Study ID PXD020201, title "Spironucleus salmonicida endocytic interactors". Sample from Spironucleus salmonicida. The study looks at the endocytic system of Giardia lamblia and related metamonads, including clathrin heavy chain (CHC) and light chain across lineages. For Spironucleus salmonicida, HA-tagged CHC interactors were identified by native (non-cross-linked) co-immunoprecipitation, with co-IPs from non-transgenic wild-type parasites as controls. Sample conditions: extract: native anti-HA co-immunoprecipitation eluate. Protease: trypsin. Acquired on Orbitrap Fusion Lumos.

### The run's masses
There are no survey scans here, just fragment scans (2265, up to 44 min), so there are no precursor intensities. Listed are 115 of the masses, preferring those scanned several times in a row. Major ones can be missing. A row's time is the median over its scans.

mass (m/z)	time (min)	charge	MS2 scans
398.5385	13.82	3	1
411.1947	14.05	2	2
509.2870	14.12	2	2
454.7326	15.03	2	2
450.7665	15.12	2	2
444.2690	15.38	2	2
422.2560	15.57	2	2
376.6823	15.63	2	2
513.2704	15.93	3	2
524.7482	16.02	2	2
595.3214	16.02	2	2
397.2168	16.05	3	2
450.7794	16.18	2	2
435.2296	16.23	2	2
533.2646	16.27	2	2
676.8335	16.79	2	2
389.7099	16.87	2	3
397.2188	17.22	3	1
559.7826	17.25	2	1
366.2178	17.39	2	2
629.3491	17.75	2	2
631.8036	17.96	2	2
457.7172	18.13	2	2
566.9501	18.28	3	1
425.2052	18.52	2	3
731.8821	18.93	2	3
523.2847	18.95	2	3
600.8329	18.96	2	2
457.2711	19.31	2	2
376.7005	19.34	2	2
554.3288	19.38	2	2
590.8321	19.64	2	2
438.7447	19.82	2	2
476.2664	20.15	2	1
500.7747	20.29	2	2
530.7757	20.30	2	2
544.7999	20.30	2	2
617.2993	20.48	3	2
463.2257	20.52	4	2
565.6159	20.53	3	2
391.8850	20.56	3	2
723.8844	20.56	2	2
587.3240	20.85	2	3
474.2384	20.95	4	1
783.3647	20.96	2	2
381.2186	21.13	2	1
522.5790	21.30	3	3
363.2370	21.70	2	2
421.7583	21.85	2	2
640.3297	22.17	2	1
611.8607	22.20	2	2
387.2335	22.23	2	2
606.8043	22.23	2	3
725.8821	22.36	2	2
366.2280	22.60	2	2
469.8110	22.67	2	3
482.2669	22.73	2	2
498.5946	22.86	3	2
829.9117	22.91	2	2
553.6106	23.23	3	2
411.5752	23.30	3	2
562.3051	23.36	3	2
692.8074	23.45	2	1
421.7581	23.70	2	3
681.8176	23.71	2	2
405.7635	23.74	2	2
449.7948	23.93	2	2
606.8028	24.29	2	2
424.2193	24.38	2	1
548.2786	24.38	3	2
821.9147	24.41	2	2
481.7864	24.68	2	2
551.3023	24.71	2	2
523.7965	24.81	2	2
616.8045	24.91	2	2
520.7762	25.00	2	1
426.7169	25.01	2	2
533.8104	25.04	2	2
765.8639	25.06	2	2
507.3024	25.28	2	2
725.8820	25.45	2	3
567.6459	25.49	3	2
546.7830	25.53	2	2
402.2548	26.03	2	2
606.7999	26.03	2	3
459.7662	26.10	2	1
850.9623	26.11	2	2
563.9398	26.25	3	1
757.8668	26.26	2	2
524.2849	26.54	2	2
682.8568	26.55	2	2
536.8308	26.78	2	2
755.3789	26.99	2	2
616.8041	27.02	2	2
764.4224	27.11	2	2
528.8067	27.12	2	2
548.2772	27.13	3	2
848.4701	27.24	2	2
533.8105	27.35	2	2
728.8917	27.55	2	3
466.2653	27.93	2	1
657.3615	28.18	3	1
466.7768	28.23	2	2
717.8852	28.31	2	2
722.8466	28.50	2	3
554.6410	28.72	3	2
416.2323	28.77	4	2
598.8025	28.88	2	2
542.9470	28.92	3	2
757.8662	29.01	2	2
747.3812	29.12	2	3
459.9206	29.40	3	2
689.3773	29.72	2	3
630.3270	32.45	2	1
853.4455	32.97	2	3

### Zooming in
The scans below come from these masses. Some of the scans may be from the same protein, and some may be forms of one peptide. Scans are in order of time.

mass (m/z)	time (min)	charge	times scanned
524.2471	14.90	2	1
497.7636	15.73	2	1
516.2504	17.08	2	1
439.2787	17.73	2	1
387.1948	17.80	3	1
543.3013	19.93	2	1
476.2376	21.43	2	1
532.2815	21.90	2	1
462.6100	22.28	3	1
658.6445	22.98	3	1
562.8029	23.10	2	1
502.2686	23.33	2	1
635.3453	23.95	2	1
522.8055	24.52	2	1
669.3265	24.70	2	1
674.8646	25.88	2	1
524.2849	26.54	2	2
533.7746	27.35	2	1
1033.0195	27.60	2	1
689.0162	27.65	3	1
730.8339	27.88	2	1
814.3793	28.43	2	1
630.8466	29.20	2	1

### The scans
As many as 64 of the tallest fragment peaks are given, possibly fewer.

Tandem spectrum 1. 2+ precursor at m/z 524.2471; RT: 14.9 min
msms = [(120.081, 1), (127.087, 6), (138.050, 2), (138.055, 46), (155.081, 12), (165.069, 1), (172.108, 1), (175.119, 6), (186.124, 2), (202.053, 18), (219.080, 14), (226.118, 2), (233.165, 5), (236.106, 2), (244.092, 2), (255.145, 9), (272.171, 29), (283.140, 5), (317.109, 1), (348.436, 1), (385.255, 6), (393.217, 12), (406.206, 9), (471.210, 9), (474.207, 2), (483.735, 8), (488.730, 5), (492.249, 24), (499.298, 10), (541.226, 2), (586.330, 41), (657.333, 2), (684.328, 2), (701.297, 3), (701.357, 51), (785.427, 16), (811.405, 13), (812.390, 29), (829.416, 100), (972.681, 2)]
Likeliest peptide: AM(+15.99)QDSNLPR
Estimated confidence: 0.99
From: Dynein heavy chain (SS50377_13758, V6LR57)
Fragment ions: b(2)-CH4SO (155.081), y(1) (175.119), b(2) (219.080), internal QD (244.092), y(2)-NH3 (255.145), y(2) (272.171), b(3)-CH4SO (283.140), internal DSN (317.109), y(3) (385.255), y(7)-H2O++ (406.206), y(8)++ (488.730), parent-CH4SO++ (492.249), y(4) (499.298), y(5) (586.330), y(6)-NH3 (684.328), y(6) (701.357), y(7)-H2O (811.405), y(7)-NH3 (812.390), y(7) (829.416)

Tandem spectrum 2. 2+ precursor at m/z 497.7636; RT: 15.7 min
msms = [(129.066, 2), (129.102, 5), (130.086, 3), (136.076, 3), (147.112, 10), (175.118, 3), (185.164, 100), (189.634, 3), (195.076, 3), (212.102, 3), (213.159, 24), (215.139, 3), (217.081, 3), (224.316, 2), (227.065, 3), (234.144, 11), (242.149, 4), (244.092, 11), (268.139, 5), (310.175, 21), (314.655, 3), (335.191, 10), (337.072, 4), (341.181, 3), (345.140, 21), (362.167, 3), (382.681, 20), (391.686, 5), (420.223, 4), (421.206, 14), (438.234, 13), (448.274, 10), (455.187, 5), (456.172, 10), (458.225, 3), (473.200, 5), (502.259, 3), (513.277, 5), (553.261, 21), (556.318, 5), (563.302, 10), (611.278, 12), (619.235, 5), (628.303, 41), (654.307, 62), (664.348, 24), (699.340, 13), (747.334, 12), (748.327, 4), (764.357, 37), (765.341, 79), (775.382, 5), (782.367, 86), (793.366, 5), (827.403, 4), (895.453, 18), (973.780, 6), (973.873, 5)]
Likeliest peptide: VIQTDQYK
Estimated confidence: 0.99
From: Dynein heavy chain (SS50377_13758, V6LR57)
Fragment ions: y(1)-H2O (129.102), y(1)-NH3 (130.086), Imm-Y (136.076), y(1) (147.112), a(2) (185.164), b(2) (213.159), internal TD (217.081), internal IQ (242.149), internal DQ (244.092), y(2) (310.175), internal QTD (345.140), y(6)-H2O++ (382.681), y(6)++ (391.686), y(3)-H2O (420.223), y(3)-NH3 (421.206), y(3) (438.234), internal IQTD (458.225), internal QTDQ (473.200), y(4) (553.261), y(5) (654.307), y(6)-H2O (764.357), y(6)-NH3 (765.341), y(6) (782.367), y(7) (895.453)
Further peaks fit a co-eluting peptide: QRVEDAQTDLTSK (3+, m/z 497.59): y(2) (234.144), y(3) (335.191), y(4) (448.274), b(4) (513.277), y(5) (563.302), b(5) (628.303), y(6) (664.348), b(6) (699.340), b(7) (827.403)

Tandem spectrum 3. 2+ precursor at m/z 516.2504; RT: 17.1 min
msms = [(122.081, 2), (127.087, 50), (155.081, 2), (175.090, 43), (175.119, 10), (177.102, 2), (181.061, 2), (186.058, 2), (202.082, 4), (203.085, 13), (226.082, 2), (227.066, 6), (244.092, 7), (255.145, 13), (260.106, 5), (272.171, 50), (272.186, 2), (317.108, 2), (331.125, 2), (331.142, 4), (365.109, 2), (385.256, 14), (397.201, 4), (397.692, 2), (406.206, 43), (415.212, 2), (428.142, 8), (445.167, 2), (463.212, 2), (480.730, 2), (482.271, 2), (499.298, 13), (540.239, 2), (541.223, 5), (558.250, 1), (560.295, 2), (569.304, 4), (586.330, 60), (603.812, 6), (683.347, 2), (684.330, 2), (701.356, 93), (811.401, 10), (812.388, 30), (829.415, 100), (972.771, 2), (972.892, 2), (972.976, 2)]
Relative to scan 1, this peptide measures about 15.99 Da lighter. Recurring here: that scan's y(1), y(2), y(3), y(4), y(5), y(6) and y(7). Moved by the same mass, divided by the ion's charge: that scan's b(2) to 203.085, y(8)++ to 480.730.
Likeliest peptide: AMQDSNLPR
Estimated confidence: 0.99
From: Dynein heavy chain (SS50377_13758, V6LR57)
Fragment ions: a(2) (175.090), y(1) (175.119), internal SN (202.082), b(2) (203.085), internal QD (244.092), y(2)-NH3 (255.145), internal MQ (260.106), y(2) (272.171), internal DSN (317.108), internal QDS (331.125), b(3) (331.142), y(3) (385.256), y(7)-H2O++ (406.206), y(7)++ (415.212), internal QDSN (445.167), y(8)++ (480.730), y(4)-NH3 (482.271), y(4) (499.298), y(5)-NH3 (569.304), y(5) (586.330), y(6)-H2O (683.347), y(6)-NH3 (684.330), y(6) (701.356), y(7)-H2O (811.401), y(7)-NH3 (812.388), y(7) (829.415)

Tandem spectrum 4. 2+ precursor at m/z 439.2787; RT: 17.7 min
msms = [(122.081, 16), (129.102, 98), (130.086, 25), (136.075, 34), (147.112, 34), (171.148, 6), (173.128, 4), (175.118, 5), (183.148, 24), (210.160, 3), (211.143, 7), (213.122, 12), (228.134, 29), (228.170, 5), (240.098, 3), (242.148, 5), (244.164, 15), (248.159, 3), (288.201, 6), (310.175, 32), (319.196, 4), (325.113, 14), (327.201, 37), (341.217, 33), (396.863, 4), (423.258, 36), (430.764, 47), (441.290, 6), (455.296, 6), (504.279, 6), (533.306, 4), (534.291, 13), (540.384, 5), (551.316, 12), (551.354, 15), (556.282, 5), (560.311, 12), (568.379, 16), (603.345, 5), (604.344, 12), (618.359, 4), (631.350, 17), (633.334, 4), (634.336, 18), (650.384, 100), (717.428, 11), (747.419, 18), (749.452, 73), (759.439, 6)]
Likeliest peptide: KVVQLYK
Estimated confidence: 0.99
From: Dynein heavy chain (SS50377_13758, V6LR57)
Fragment ions: y(1)-H2O (129.102), y(1)-NH3 (130.086), Imm-Y (136.075), y(1) (147.112), b(2)-H2O (210.160), b(2)-NH3 (211.143), internal VQ (228.134), b(2) (228.170), internal QL (242.148), y(2) (310.175), internal VVQ (327.201), internal VQL (341.217), y(3) (423.258), parent-NH3++ (430.764), b(4) (455.296), internal VQLY (504.279), y(4)-H2O (533.306), y(4)-NH3 (534.291), a(5) (540.384), y(4) (551.316), b(5)-NH3 (551.354), b(5) (568.379), y(5) (650.384), y(6) (749.452)

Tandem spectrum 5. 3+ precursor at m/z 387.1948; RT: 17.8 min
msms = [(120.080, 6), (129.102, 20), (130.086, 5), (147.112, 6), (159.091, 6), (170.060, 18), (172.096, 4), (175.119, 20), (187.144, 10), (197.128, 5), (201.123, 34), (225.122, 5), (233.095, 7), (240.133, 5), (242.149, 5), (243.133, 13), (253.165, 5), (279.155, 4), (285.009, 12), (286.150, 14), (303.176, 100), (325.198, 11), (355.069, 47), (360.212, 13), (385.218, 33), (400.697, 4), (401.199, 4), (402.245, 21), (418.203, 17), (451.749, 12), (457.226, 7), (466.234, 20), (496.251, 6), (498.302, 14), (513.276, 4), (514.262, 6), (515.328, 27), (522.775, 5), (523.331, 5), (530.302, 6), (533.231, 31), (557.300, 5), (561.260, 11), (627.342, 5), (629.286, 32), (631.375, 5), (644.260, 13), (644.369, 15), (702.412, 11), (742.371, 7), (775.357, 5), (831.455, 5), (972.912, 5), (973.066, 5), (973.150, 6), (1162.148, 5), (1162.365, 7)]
Likeliest peptide: DLRIEDDQR
Estimated confidence: 0.99
From: Dynein heavy chain (SS50377_13758, V6LR57)
Fragment ions: y(1) (175.119), a(2) (201.123), internal IE-H2O (225.122), internal IE (243.133), y(2)-NH3 (286.150), y(2) (303.176), b(3) (385.218), y(3) (418.203), y(7)-H2O++ (457.226), y(7)++ (466.234), b(4) (498.302), y(8)-NH3++ (514.262), y(8)++ (522.775), y(4) (533.231), b(5) (627.342), y(5)-H2O (644.260), b(6) (742.371), y(6) (775.357)

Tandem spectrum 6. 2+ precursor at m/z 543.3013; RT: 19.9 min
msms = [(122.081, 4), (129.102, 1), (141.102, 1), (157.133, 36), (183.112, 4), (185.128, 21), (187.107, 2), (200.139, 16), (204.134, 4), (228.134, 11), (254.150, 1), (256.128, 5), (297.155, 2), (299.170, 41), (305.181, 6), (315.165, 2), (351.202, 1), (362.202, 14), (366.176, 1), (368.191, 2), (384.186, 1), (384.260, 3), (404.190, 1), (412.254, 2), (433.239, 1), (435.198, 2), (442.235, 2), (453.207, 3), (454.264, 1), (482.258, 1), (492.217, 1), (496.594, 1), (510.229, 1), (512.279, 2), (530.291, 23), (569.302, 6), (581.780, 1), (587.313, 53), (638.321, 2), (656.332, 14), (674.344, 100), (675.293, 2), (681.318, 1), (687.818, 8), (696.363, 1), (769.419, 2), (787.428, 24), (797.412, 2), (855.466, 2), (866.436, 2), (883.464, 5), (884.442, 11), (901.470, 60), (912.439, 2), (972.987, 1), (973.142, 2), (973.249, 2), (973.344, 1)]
Likeliest peptide: AINLSGPAGTGK
Estimated confidence: 0.99
From: Dynein heavy chain (SS50377_13758, V6LR57)
Fragment ions: y(1)-H2O (129.102), a(2) (157.133), b(2) (185.128), y(2)-NH3 (187.107), internal IN-CO (200.139), y(2) (204.134), internal IN (228.134), internal NLS-H2O (297.155), b(3) (299.170), y(3) (305.181), internal NLS (315.165), y(4) (362.202), internal PAGTG (384.186), a(4) (384.260), b(4) (412.254), y(5) (433.239), y(10)-H2O++ (442.235), b(5)-NH3 (482.258), y(6)-H2O (512.279), y(6) (530.291), y(7)-H2O (569.302), y(7) (587.313), y(8)-H2O (656.332), y(8) (674.344), y(9)-H2O (769.419), y(9) (787.428), y(10)-H2O (883.464), y(10)-NH3 (884.442), y(10) (901.470)

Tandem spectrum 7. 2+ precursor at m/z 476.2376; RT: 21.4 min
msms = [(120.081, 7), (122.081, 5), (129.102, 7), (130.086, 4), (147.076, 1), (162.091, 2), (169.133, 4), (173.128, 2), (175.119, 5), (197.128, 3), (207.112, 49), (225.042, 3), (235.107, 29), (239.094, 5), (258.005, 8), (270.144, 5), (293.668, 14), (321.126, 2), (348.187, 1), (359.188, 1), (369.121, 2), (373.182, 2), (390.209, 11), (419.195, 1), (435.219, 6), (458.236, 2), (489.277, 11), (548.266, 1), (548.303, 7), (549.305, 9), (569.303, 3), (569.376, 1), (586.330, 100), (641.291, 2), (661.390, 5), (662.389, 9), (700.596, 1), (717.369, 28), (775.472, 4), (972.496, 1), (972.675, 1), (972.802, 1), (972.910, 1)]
Likeliest peptide: SFMPVSQR
Estimated confidence: 0.99
From: Dynein heavy chain (SS50377_13758, V6LR57)
Fragment ions: Imm-F (120.081), internal PV-CO (169.133), y(1) (175.119), internal PV (197.128), a(2) (207.112), b(2) (235.107), y(5)++ (293.668), y(6)++ (359.188), y(3)-NH3 (373.182), y(3) (390.209), y(4) (489.277), y(5)-NH3 (569.303), y(5) (586.330), y(6) (717.369)
Further peaks fit a co-eluting peptide: SSLLLSNSK (2+, m/z 474.77): y(3) (348.187), y(4) (435.219), y(5) (548.303), y(6) (661.390)

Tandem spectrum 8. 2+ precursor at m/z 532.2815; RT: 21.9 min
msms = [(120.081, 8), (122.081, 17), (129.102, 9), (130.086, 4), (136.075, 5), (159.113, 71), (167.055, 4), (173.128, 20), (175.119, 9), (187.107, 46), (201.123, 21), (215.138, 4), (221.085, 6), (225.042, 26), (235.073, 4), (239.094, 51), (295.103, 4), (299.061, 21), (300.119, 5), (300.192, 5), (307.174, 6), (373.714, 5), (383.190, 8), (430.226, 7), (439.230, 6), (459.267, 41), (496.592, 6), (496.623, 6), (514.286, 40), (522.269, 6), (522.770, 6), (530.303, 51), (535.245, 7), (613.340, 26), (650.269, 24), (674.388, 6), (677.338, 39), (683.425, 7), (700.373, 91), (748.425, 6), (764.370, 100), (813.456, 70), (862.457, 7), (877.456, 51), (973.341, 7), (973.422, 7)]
Likeliest peptide: SVLSM(+15.99)AGNLR
Estimated confidence: 0.99
From: Dynein heavy chain (SS50377_13758, V6LR57)
Fragment ions: a(2) (159.113), internal LS-CO (173.128), y(1) (175.119), b(2) (187.107), internal LS (201.123), internal SM(+15.99) (235.073), b(3) (300.192), y(8)-H2O++ (430.226), y(8)++ (439.230), y(4) (459.267), y(5) (530.303), y(6)-CH4SO (613.340), y(6) (677.338), y(7)-CH4SO (700.373), y(7) (764.370), y(8)-CH4SO (813.456), y(8) (877.456)

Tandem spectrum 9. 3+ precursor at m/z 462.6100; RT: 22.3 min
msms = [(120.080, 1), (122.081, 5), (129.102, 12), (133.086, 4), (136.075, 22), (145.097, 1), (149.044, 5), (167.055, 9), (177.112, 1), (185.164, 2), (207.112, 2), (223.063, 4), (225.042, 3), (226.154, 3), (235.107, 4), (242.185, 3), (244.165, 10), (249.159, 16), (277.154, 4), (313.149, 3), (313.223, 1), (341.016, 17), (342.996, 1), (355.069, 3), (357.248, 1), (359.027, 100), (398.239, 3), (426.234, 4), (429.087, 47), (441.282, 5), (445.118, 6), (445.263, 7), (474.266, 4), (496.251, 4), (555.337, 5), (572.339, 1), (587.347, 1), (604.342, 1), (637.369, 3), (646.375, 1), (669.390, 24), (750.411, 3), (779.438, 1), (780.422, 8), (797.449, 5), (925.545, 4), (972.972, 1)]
Likeliest peptide: LYALKQPSQLPK
Estimated confidence: 0.99
From: Dynein heavy chain (SS50377_13758, V6LR57)
Fragment ions: y(1)-H2O (129.102), Imm-Y (136.075), y(2)-H2O (226.154), y(2) (244.165), a(2) (249.159), b(2) (277.154), internal QPS (313.149), internal ALK (313.223), y(3) (357.248), internal PSQL (426.234), internal ALKQ (441.282), y(10)++ (555.337), y(5) (572.339), y(6) (669.390), y(7)-H2O (779.438), y(7)-NH3 (780.422), y(7) (797.449), y(8) (925.545)

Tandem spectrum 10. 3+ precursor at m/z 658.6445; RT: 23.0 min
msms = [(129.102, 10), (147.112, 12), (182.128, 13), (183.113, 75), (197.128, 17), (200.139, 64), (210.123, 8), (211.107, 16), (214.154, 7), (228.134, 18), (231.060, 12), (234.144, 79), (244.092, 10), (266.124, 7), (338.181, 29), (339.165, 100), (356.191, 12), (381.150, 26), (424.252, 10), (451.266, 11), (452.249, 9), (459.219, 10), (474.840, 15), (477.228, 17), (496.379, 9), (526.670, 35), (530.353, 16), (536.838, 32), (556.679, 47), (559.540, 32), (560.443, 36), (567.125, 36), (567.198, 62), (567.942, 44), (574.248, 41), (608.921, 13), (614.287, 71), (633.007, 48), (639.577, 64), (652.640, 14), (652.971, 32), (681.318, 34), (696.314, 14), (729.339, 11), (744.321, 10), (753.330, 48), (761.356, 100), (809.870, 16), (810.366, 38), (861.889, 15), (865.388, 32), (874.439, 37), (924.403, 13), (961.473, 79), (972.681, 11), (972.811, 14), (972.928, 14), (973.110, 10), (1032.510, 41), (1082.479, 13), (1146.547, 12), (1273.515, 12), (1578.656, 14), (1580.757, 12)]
Likeliest peptide: QVQIDDENASIFHQDSK
Estimated confidence: 0.99
From: Dynein heavy chain (SS50377_13758, V6LR57)
Fragment ions: y(1)-H2O (129.102), y(1) (147.112), a(2) (200.139), b(2)-H2O (210.123), b(2)-NH3 (211.107), b(2) (228.134), internal DD (231.060), y(2) (234.144), internal EN (244.092), internal HQ (266.124), b(3)-H2O (338.181), b(3)-NH3 (339.165), b(3) (356.191), internal HQD (381.150), b(4)-H2O (451.266), b(4)-NH3 (452.249), y(4)-H2O (459.219), y(4) (477.228), y(5) (614.287), parent-H2O+++ (652.640), parent-NH3+++ (652.971), b(6)-H2O (681.318), y(13)++ (753.330), y(6) (761.356), y(14)++ (809.870), b(7)-H2O (810.366), b(15)-H2O++ (861.889), y(15)-NH3++ (865.388), y(7) (874.439), b(8)-H2O (924.403), y(8) (961.473), y(9) (1032.510), b(10)-H2O (1082.479), y(10) (1146.547)

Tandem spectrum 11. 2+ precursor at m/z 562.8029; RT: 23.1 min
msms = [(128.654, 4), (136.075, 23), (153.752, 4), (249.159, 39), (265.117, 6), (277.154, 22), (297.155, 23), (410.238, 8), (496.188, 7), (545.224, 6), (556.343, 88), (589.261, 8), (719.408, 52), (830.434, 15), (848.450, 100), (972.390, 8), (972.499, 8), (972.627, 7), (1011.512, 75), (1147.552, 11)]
Likeliest peptide: IYEYPQALK
Estimated confidence: 0.99
From: Dynein heavy chain (SS50377_13758, V6LR57)
Fragment ions: Imm-Y (136.075), a(2) (249.159), b(2) (277.154), internal PQA (297.155), internal PQAL (410.238), y(5) (556.343), y(6) (719.408), y(7)-H2O (830.434), y(7) (848.450), y(8) (1011.512)

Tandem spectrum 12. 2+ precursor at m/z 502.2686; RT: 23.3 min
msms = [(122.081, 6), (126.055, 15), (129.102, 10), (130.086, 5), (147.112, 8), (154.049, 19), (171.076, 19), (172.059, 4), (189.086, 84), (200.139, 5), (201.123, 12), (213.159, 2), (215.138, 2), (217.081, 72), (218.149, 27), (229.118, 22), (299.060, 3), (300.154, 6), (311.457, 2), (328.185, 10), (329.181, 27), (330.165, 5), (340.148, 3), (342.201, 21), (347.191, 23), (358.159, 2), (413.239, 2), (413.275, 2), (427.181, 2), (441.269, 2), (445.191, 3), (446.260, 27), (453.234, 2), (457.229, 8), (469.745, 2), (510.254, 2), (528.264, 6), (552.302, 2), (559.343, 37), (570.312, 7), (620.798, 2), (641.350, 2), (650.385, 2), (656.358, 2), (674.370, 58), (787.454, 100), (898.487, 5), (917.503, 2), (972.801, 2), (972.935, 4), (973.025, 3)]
Likeliest peptide: SELDLVEAK
Estimated confidence: 0.99
From: Dynein heavy chain (SS50377_13758, V6LR57)
Fragment ions: y(1)-H2O (129.102), y(1)-NH3 (130.086), y(1) (147.112), a(2) (189.086), y(2)-H2O (200.139), y(2)-NH3 (201.123), internal LV (213.159), b(2) (217.081), y(2) (218.149), internal LD (229.118), internal VEA (300.154), internal DLV (328.185), y(3)-H2O (329.181), b(3) (330.165), internal ELD-H2O (340.148), internal LDL (342.201), y(3) (347.191), internal ELD (358.159), internal LVEA (413.239), b(4)-H2O (427.181), internal LDLV (441.269), b(4) (445.191), y(4) (446.260), internal DLVE (457.229), y(5) (559.343), y(6)-H2O (656.358), y(6) (674.370), y(7) (787.454), y(8)-H2O (898.487)

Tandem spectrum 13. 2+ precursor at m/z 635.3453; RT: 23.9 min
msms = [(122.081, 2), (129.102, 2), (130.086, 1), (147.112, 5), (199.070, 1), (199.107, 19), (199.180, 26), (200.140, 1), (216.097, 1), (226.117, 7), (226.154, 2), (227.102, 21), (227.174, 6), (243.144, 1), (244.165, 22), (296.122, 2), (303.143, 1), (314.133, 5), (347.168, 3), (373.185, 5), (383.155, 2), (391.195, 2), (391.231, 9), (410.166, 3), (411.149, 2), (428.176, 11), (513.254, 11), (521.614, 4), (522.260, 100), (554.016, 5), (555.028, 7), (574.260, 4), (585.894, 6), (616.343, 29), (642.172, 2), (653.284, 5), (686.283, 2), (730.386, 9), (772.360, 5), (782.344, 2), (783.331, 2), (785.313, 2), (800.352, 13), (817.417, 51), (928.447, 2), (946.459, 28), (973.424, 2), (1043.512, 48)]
Likeliest peptide: LLPESNPQFPK
Estimated confidence: 0.99
From: Dynein heavy chain (SS50377_13758, V6LR57)
Fragment ions: y(1)-H2O (129.102), y(1)-NH3 (130.086), y(1) (147.112), internal PE-CO (199.107), a(2) (199.180), internal PQ (226.117), y(2)-H2O (226.154), internal PE (227.102), b(2) (227.174), y(2) (244.165), internal PES-H2O (296.122), internal PES (314.133), internal PQF (373.185), y(3) (391.231), internal PESN (428.176), y(9)-H2O++ (513.254), y(9)++ (522.260), y(5) (616.343), internal PESNPQ (653.284), y(6) (730.386), y(7) (817.417), y(8)-H2O (928.447), y(8) (946.459), y(9) (1043.512)

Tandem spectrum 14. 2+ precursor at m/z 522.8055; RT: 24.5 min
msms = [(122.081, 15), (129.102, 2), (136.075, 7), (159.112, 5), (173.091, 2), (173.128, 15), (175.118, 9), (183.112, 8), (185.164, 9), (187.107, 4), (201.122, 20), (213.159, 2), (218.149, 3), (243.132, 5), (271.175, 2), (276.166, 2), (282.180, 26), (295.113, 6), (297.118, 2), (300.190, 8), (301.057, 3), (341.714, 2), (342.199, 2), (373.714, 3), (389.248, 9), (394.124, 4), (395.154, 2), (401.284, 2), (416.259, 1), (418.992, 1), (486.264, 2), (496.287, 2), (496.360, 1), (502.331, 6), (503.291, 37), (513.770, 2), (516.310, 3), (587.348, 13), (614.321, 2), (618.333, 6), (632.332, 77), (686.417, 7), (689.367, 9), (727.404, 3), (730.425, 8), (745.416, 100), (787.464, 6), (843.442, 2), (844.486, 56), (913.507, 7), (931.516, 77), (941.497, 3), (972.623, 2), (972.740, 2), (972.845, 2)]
Likeliest peptide: ISVLESQLR
Estimated confidence: 0.99
From: Dynein heavy chain (SS50377_13758, V6LR57)
Fragment ions: internal SV-CO (159.112), a(2) (173.128), y(1) (175.118), b(2)-H2O (183.112), internal VL-CO (185.164), internal SV (187.107), b(2) (201.122), internal VL (213.159), internal LE (243.132), y(2)-NH3 (271.175), b(3)-H2O (282.180), b(3) (300.190), internal VLE (342.199), y(3) (416.259), y(4)-NH3 (486.264), y(4) (503.291), y(5)-H2O (614.321), y(5) (632.332), y(6)-H2O (727.404), y(6) (745.416), y(7) (844.486), y(8)-H2O (913.507), y(8) (931.516)
Further peaks fit a co-eluting peptide: ASTTVADIIR (2+, m/z 523.80): y(3) (401.284), y(4) (516.310), y(5) (587.348), y(6) (686.417), y(7) (787.464)

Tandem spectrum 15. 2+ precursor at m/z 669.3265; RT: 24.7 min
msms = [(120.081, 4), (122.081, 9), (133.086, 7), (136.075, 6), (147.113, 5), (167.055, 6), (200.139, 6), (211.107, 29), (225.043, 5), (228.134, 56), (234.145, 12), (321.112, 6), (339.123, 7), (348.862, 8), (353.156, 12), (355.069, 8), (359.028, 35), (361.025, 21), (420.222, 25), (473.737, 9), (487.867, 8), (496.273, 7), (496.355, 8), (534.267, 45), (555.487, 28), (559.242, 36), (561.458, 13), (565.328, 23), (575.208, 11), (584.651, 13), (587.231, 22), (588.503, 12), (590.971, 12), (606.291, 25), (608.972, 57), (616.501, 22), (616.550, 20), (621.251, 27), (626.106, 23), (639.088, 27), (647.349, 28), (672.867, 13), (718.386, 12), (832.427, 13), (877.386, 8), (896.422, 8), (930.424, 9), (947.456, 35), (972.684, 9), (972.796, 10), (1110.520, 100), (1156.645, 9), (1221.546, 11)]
Likeliest peptide: VQYDNALNWSK
Estimated confidence: 0.99
From: Dynein heavy chain (SS50377_13758, V6LR57)
Fragment ions: Imm-Y (136.075), y(1) (147.113), a(2) (200.139), b(2)-NH3 (211.107), b(2) (228.134), y(2) (234.145), y(3) (420.222), y(4) (534.267), y(5) (647.349), y(6) (718.386), y(7) (832.427), y(8)-NH3 (930.424), y(8) (947.456), y(9) (1110.520), y(10)-NH3 (1221.546)

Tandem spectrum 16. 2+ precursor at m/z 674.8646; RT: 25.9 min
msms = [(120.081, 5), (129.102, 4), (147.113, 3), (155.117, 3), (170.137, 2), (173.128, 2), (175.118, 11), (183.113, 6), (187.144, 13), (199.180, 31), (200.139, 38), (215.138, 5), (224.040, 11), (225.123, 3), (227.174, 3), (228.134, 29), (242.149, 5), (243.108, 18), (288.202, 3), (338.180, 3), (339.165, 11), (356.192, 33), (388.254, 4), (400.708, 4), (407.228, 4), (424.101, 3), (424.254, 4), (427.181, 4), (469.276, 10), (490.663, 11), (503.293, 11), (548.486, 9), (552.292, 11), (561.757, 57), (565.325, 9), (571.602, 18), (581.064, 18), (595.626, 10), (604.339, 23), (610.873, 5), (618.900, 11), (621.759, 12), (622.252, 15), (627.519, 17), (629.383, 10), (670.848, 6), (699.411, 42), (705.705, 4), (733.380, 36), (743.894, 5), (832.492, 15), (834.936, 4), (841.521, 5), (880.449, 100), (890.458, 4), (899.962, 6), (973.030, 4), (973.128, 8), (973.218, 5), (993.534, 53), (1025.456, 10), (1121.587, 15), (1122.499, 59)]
Likeliest peptide: INQLFETSQIR
Estimated confidence: 0.99
From: Dynein heavy chain (SS50377_13758, V6LR57)
Fragment ions: Imm-F (120.081), y(1) (175.118), a(2) (200.139), b(2) (228.134), internal QL (242.149), internal NQ (243.108), y(2) (288.202), b(3)-H2O (338.180), b(3)-NH3 (339.165), b(3) (356.192), b(4) (469.276), y(4) (503.293), y(9)-H2O++ (552.292), y(5) (604.339), y(6) (733.380), y(7) (880.449), y(8) (993.534), y(9) (1121.587)

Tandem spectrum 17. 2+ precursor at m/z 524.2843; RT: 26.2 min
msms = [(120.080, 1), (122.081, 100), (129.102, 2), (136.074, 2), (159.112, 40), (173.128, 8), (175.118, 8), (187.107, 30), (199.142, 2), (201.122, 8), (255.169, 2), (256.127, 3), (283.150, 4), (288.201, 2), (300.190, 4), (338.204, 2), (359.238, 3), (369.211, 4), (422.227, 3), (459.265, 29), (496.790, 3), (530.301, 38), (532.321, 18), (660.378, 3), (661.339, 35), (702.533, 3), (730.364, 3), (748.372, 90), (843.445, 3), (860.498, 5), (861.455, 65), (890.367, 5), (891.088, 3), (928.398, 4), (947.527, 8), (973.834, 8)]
Against scan 8, this peptide measures about 15.99 Da lighter. Shared peaks include that scan's b(2), b(3), y(1), y(4) and y(5). Shifted by that mass: scan 8's y(6) to 661.339, y(7) to 748.372, y(8) to 861.455.
Likeliest peptide: SVLSMAGNLR
Estimated confidence: 0.99
From: Dynein heavy chain (SS50377_13758, V6LR57)
Fragment ions: a(2) (159.112), internal LS-CO (173.128), y(1) (175.118), b(2) (187.107), internal LS (201.122), y(2) (288.201), b(3) (300.190), b(4)-H2O (369.211), y(8)-H2O++ (422.227), y(4) (459.265), y(5) (530.301), y(6) (661.339), y(7)-H2O (730.364), y(7) (748.372), y(8)-H2O (843.445), y(8) (861.455)

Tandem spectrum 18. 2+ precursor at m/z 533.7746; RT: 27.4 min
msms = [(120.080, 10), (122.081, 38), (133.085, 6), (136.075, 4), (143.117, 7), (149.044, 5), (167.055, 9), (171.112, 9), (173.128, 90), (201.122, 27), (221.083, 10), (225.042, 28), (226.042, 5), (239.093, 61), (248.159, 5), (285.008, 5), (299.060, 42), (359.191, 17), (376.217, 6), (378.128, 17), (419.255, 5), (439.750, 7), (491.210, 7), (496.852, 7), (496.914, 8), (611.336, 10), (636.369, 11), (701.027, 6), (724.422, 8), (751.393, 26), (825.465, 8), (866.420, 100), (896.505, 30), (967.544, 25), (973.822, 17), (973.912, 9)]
Likeliest peptide: SLDDFLQTK
Estimated confidence: 0.99
From: Dynein heavy chain (SS50377_13758, V6LR57)
Fragment ions: Imm-F (120.080), a(2) (173.128), b(2) (201.122), y(2) (248.159), y(3)-NH3 (359.191), y(3) (376.217), internal DDF (378.128), internal LDDF (491.210), y(5) (636.369), y(6) (751.393), y(7) (866.420)
Further peaks fit a co-eluting peptide: VAATLYSTLK (2+, m/z 533.81): b(2) (171.112), y(5) (611.336), y(6) (724.422), y(7) (825.465), y(8) (896.505), y(9) (967.544)

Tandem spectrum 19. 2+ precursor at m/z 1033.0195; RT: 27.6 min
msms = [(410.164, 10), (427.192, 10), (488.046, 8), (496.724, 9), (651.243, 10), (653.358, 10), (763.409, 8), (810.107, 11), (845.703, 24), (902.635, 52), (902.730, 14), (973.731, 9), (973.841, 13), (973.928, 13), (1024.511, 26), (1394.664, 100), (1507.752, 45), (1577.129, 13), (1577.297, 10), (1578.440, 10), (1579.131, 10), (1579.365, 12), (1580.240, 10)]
Likeliest peptide: QNTTILPYQNEYLGASPR
Estimated confidence: 0.60
Could also be: none of these, 0.40
From: Dynein heavy chain (SS50377_13758, V6LR57), if the peptide is right
Fragment ions: b(4)-H2O (427.192), b(6)-H2O (653.358), y(7) (763.409), parent-NH3++ (1024.511), y(12) (1394.664), y(13) (1507.752)

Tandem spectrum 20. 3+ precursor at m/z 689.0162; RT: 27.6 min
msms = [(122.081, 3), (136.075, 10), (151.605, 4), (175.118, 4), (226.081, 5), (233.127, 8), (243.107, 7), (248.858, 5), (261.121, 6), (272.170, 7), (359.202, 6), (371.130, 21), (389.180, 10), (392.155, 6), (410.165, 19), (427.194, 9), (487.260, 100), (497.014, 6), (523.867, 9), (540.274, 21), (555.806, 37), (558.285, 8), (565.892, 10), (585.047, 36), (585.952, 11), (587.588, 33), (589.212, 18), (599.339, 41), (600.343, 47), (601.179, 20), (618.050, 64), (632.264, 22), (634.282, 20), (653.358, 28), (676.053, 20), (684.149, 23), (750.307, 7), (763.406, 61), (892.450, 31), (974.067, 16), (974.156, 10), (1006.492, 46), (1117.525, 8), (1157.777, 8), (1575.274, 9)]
Likeliest peptide: QNTTILPYQNEYLGASPR
Estimated confidence: 0.99
From: Dynein heavy chain (SS50377_13758, V6LR57)
Fragment ions: Imm-Y (136.075), y(1) (175.118), b(2)-NH3 (226.081), internal PY-CO (233.127), b(2) (243.107), internal PY (261.121), y(2) (272.170), y(3) (359.202), internal PYQ (389.180), b(4)-H2O (427.194), y(5) (487.260), b(5)-H2O (540.274), b(5) (558.285), y(6) (600.343), internal PYQNE (632.264), b(6)-H2O (653.358), y(7) (763.406), y(8) (892.450), y(9) (1006.492), y(10)-NH3 (1117.525)

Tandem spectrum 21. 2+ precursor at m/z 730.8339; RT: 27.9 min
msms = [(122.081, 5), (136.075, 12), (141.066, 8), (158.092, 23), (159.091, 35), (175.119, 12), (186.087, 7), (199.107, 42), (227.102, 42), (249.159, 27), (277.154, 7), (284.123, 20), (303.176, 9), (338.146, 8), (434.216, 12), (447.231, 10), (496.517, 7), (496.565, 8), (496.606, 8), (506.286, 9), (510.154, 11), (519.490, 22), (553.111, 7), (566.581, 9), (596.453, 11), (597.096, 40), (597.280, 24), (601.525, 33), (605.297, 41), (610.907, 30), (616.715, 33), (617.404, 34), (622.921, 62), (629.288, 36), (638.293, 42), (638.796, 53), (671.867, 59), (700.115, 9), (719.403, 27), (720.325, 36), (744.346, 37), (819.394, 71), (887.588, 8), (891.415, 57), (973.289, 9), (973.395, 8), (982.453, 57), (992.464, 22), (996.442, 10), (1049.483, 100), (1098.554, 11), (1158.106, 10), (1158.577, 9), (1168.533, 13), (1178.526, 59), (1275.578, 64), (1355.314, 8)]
Likeliest peptide: NAPEGTFFYMQR
Estimated confidence: 0.99
From: Dynein heavy chain (SS50377_13758, V6LR57)
Fragment ions: Imm-Y (136.075), a(2) (158.092), y(1) (175.119), b(2) (186.087), internal PEG (284.123), y(2) (303.176), y(3) (434.216), y(4) (597.280), y(10)-H2O++ (629.288), y(10)++ (638.293), y(10)++ isotope (638.796), y(5) (744.346), y(6) (891.415), y(7) (992.464), y(8) (1049.483), y(9) (1178.526), y(10) (1275.578)

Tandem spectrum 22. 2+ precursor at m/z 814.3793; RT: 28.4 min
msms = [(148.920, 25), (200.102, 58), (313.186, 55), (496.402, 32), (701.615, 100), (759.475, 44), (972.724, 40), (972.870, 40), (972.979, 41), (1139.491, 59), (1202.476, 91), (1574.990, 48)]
Likeliest peptide: AQILPDYMM(+15.99)MSPSK
Estimated confidence: 0.20
Could also be: AQILPDYMMM(+15.99)SPSK, 0.20; AQILPDYM(+15.99)MMSPSK, 0.15; none of these, 0.45
From: Dynein heavy chain (SS50377_13758, V6LR57), if the peptide is right
Fragment ions, assuming the first: b(2) (200.102), b(3) (313.186), y(10) (1202.476)

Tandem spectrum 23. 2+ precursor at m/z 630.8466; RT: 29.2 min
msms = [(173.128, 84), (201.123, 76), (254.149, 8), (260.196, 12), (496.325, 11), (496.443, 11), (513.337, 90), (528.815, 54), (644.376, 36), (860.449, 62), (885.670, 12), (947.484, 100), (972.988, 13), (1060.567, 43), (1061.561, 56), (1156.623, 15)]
Likeliest peptide: SILSSEMPGVLK
Estimated confidence: 0.99
From: Dynein heavy chain (SS50377_13758, V6LR57)
Fragment ions: a(2) (173.128), b(2) (201.123), internal PGV (254.149), y(2) (260.196), y(5) (513.337), y(6) (644.376), y(8) (860.449), y(9) (947.484), y(10) (1060.567), y(10) isotope (1061.561), y(11)-NH3 (1156.623)

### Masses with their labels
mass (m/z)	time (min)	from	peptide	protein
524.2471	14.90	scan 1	AM(+15.99)QDSNLPR	Dynein heavy chain (V6LR57)
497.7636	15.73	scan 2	VIQTDQYK	Dynein heavy chain (V6LR57)
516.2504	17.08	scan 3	AMQDSNLPR	Dynein heavy chain (V6LR57)
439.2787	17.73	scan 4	KVVQLYK	Dynein heavy chain (V6LR57)
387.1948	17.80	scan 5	DLRIEDDQR	Dynein heavy chain (V6LR57)
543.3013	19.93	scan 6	AINLSGPAGTGK	Dynein heavy chain (V6LR57)
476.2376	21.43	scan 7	SFMPVSQR	Dynein heavy chain (V6LR57)
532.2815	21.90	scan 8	SVLSM(+15.99)AGNLR	Dynein heavy chain (V6LR57)
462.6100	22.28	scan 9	LYALKQPSQLPK	Dynein heavy chain (V6LR57)
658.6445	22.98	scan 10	QVQIDDENASIFHQDSK	Dynein heavy chain (V6LR57)
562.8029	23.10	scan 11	IYEYPQALK	Dynein heavy chain (V6LR57)
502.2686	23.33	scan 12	SELDLVEAK	Dynein heavy chain (V6LR57)
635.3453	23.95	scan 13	LLPESNPQFPK	Dynein heavy chain (V6LR57)
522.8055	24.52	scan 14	ISVLESQLR	Dynein heavy chain (V6LR57)
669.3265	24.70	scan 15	VQYDNALNWSK	Dynein heavy chain (V6LR57)
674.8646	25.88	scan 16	INQLFETSQIR	Dynein heavy chain (V6LR57)
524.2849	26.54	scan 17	SVLSMAGNLR	Dynein heavy chain (V6LR57)
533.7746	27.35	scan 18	SLDDFLQTK	Dynein heavy chain (V6LR57)
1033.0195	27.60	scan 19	QNTTILPYQNEYLGASPR (uncertain)	Dynein heavy chain (V6LR57), if the peptide is right
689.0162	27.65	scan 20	QNTTILPYQNEYLGASPR	Dynein heavy chain (V6LR57)
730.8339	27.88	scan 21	NAPEGTFFYMQR	Dynein heavy chain (V6LR57)
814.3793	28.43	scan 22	AQILPDYMM(+15.99)MSPSK (only a guess)	Dynein heavy chain (V6LR57), if the peptide is right
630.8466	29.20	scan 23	SILSSEMPGVLK	Dynein heavy chain (V6LR57)

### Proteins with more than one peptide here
- Scans 1, 2, 3, 4, 5, 6, 7, 8, 9, 10, 11, 12, 13, 14, 15, 16, 17, 18, 20, 21 and 23: 19 peptides of Dynein heavy chain (SS50377_13758, V6LR57). These scans cover residues 22-44, 102-113, 236-243, 263-279, 506-514, 620-630, 789-796, 1118-1126, 1205-1216, 1425-1433, 1450-1458, 1470-1478, 1721-1738, 1761-1772, 1923-1929, 1950-1959, 1974-1982 and 2035-2045 of its 4884 residues. Scans 19 and 22 may belong here too.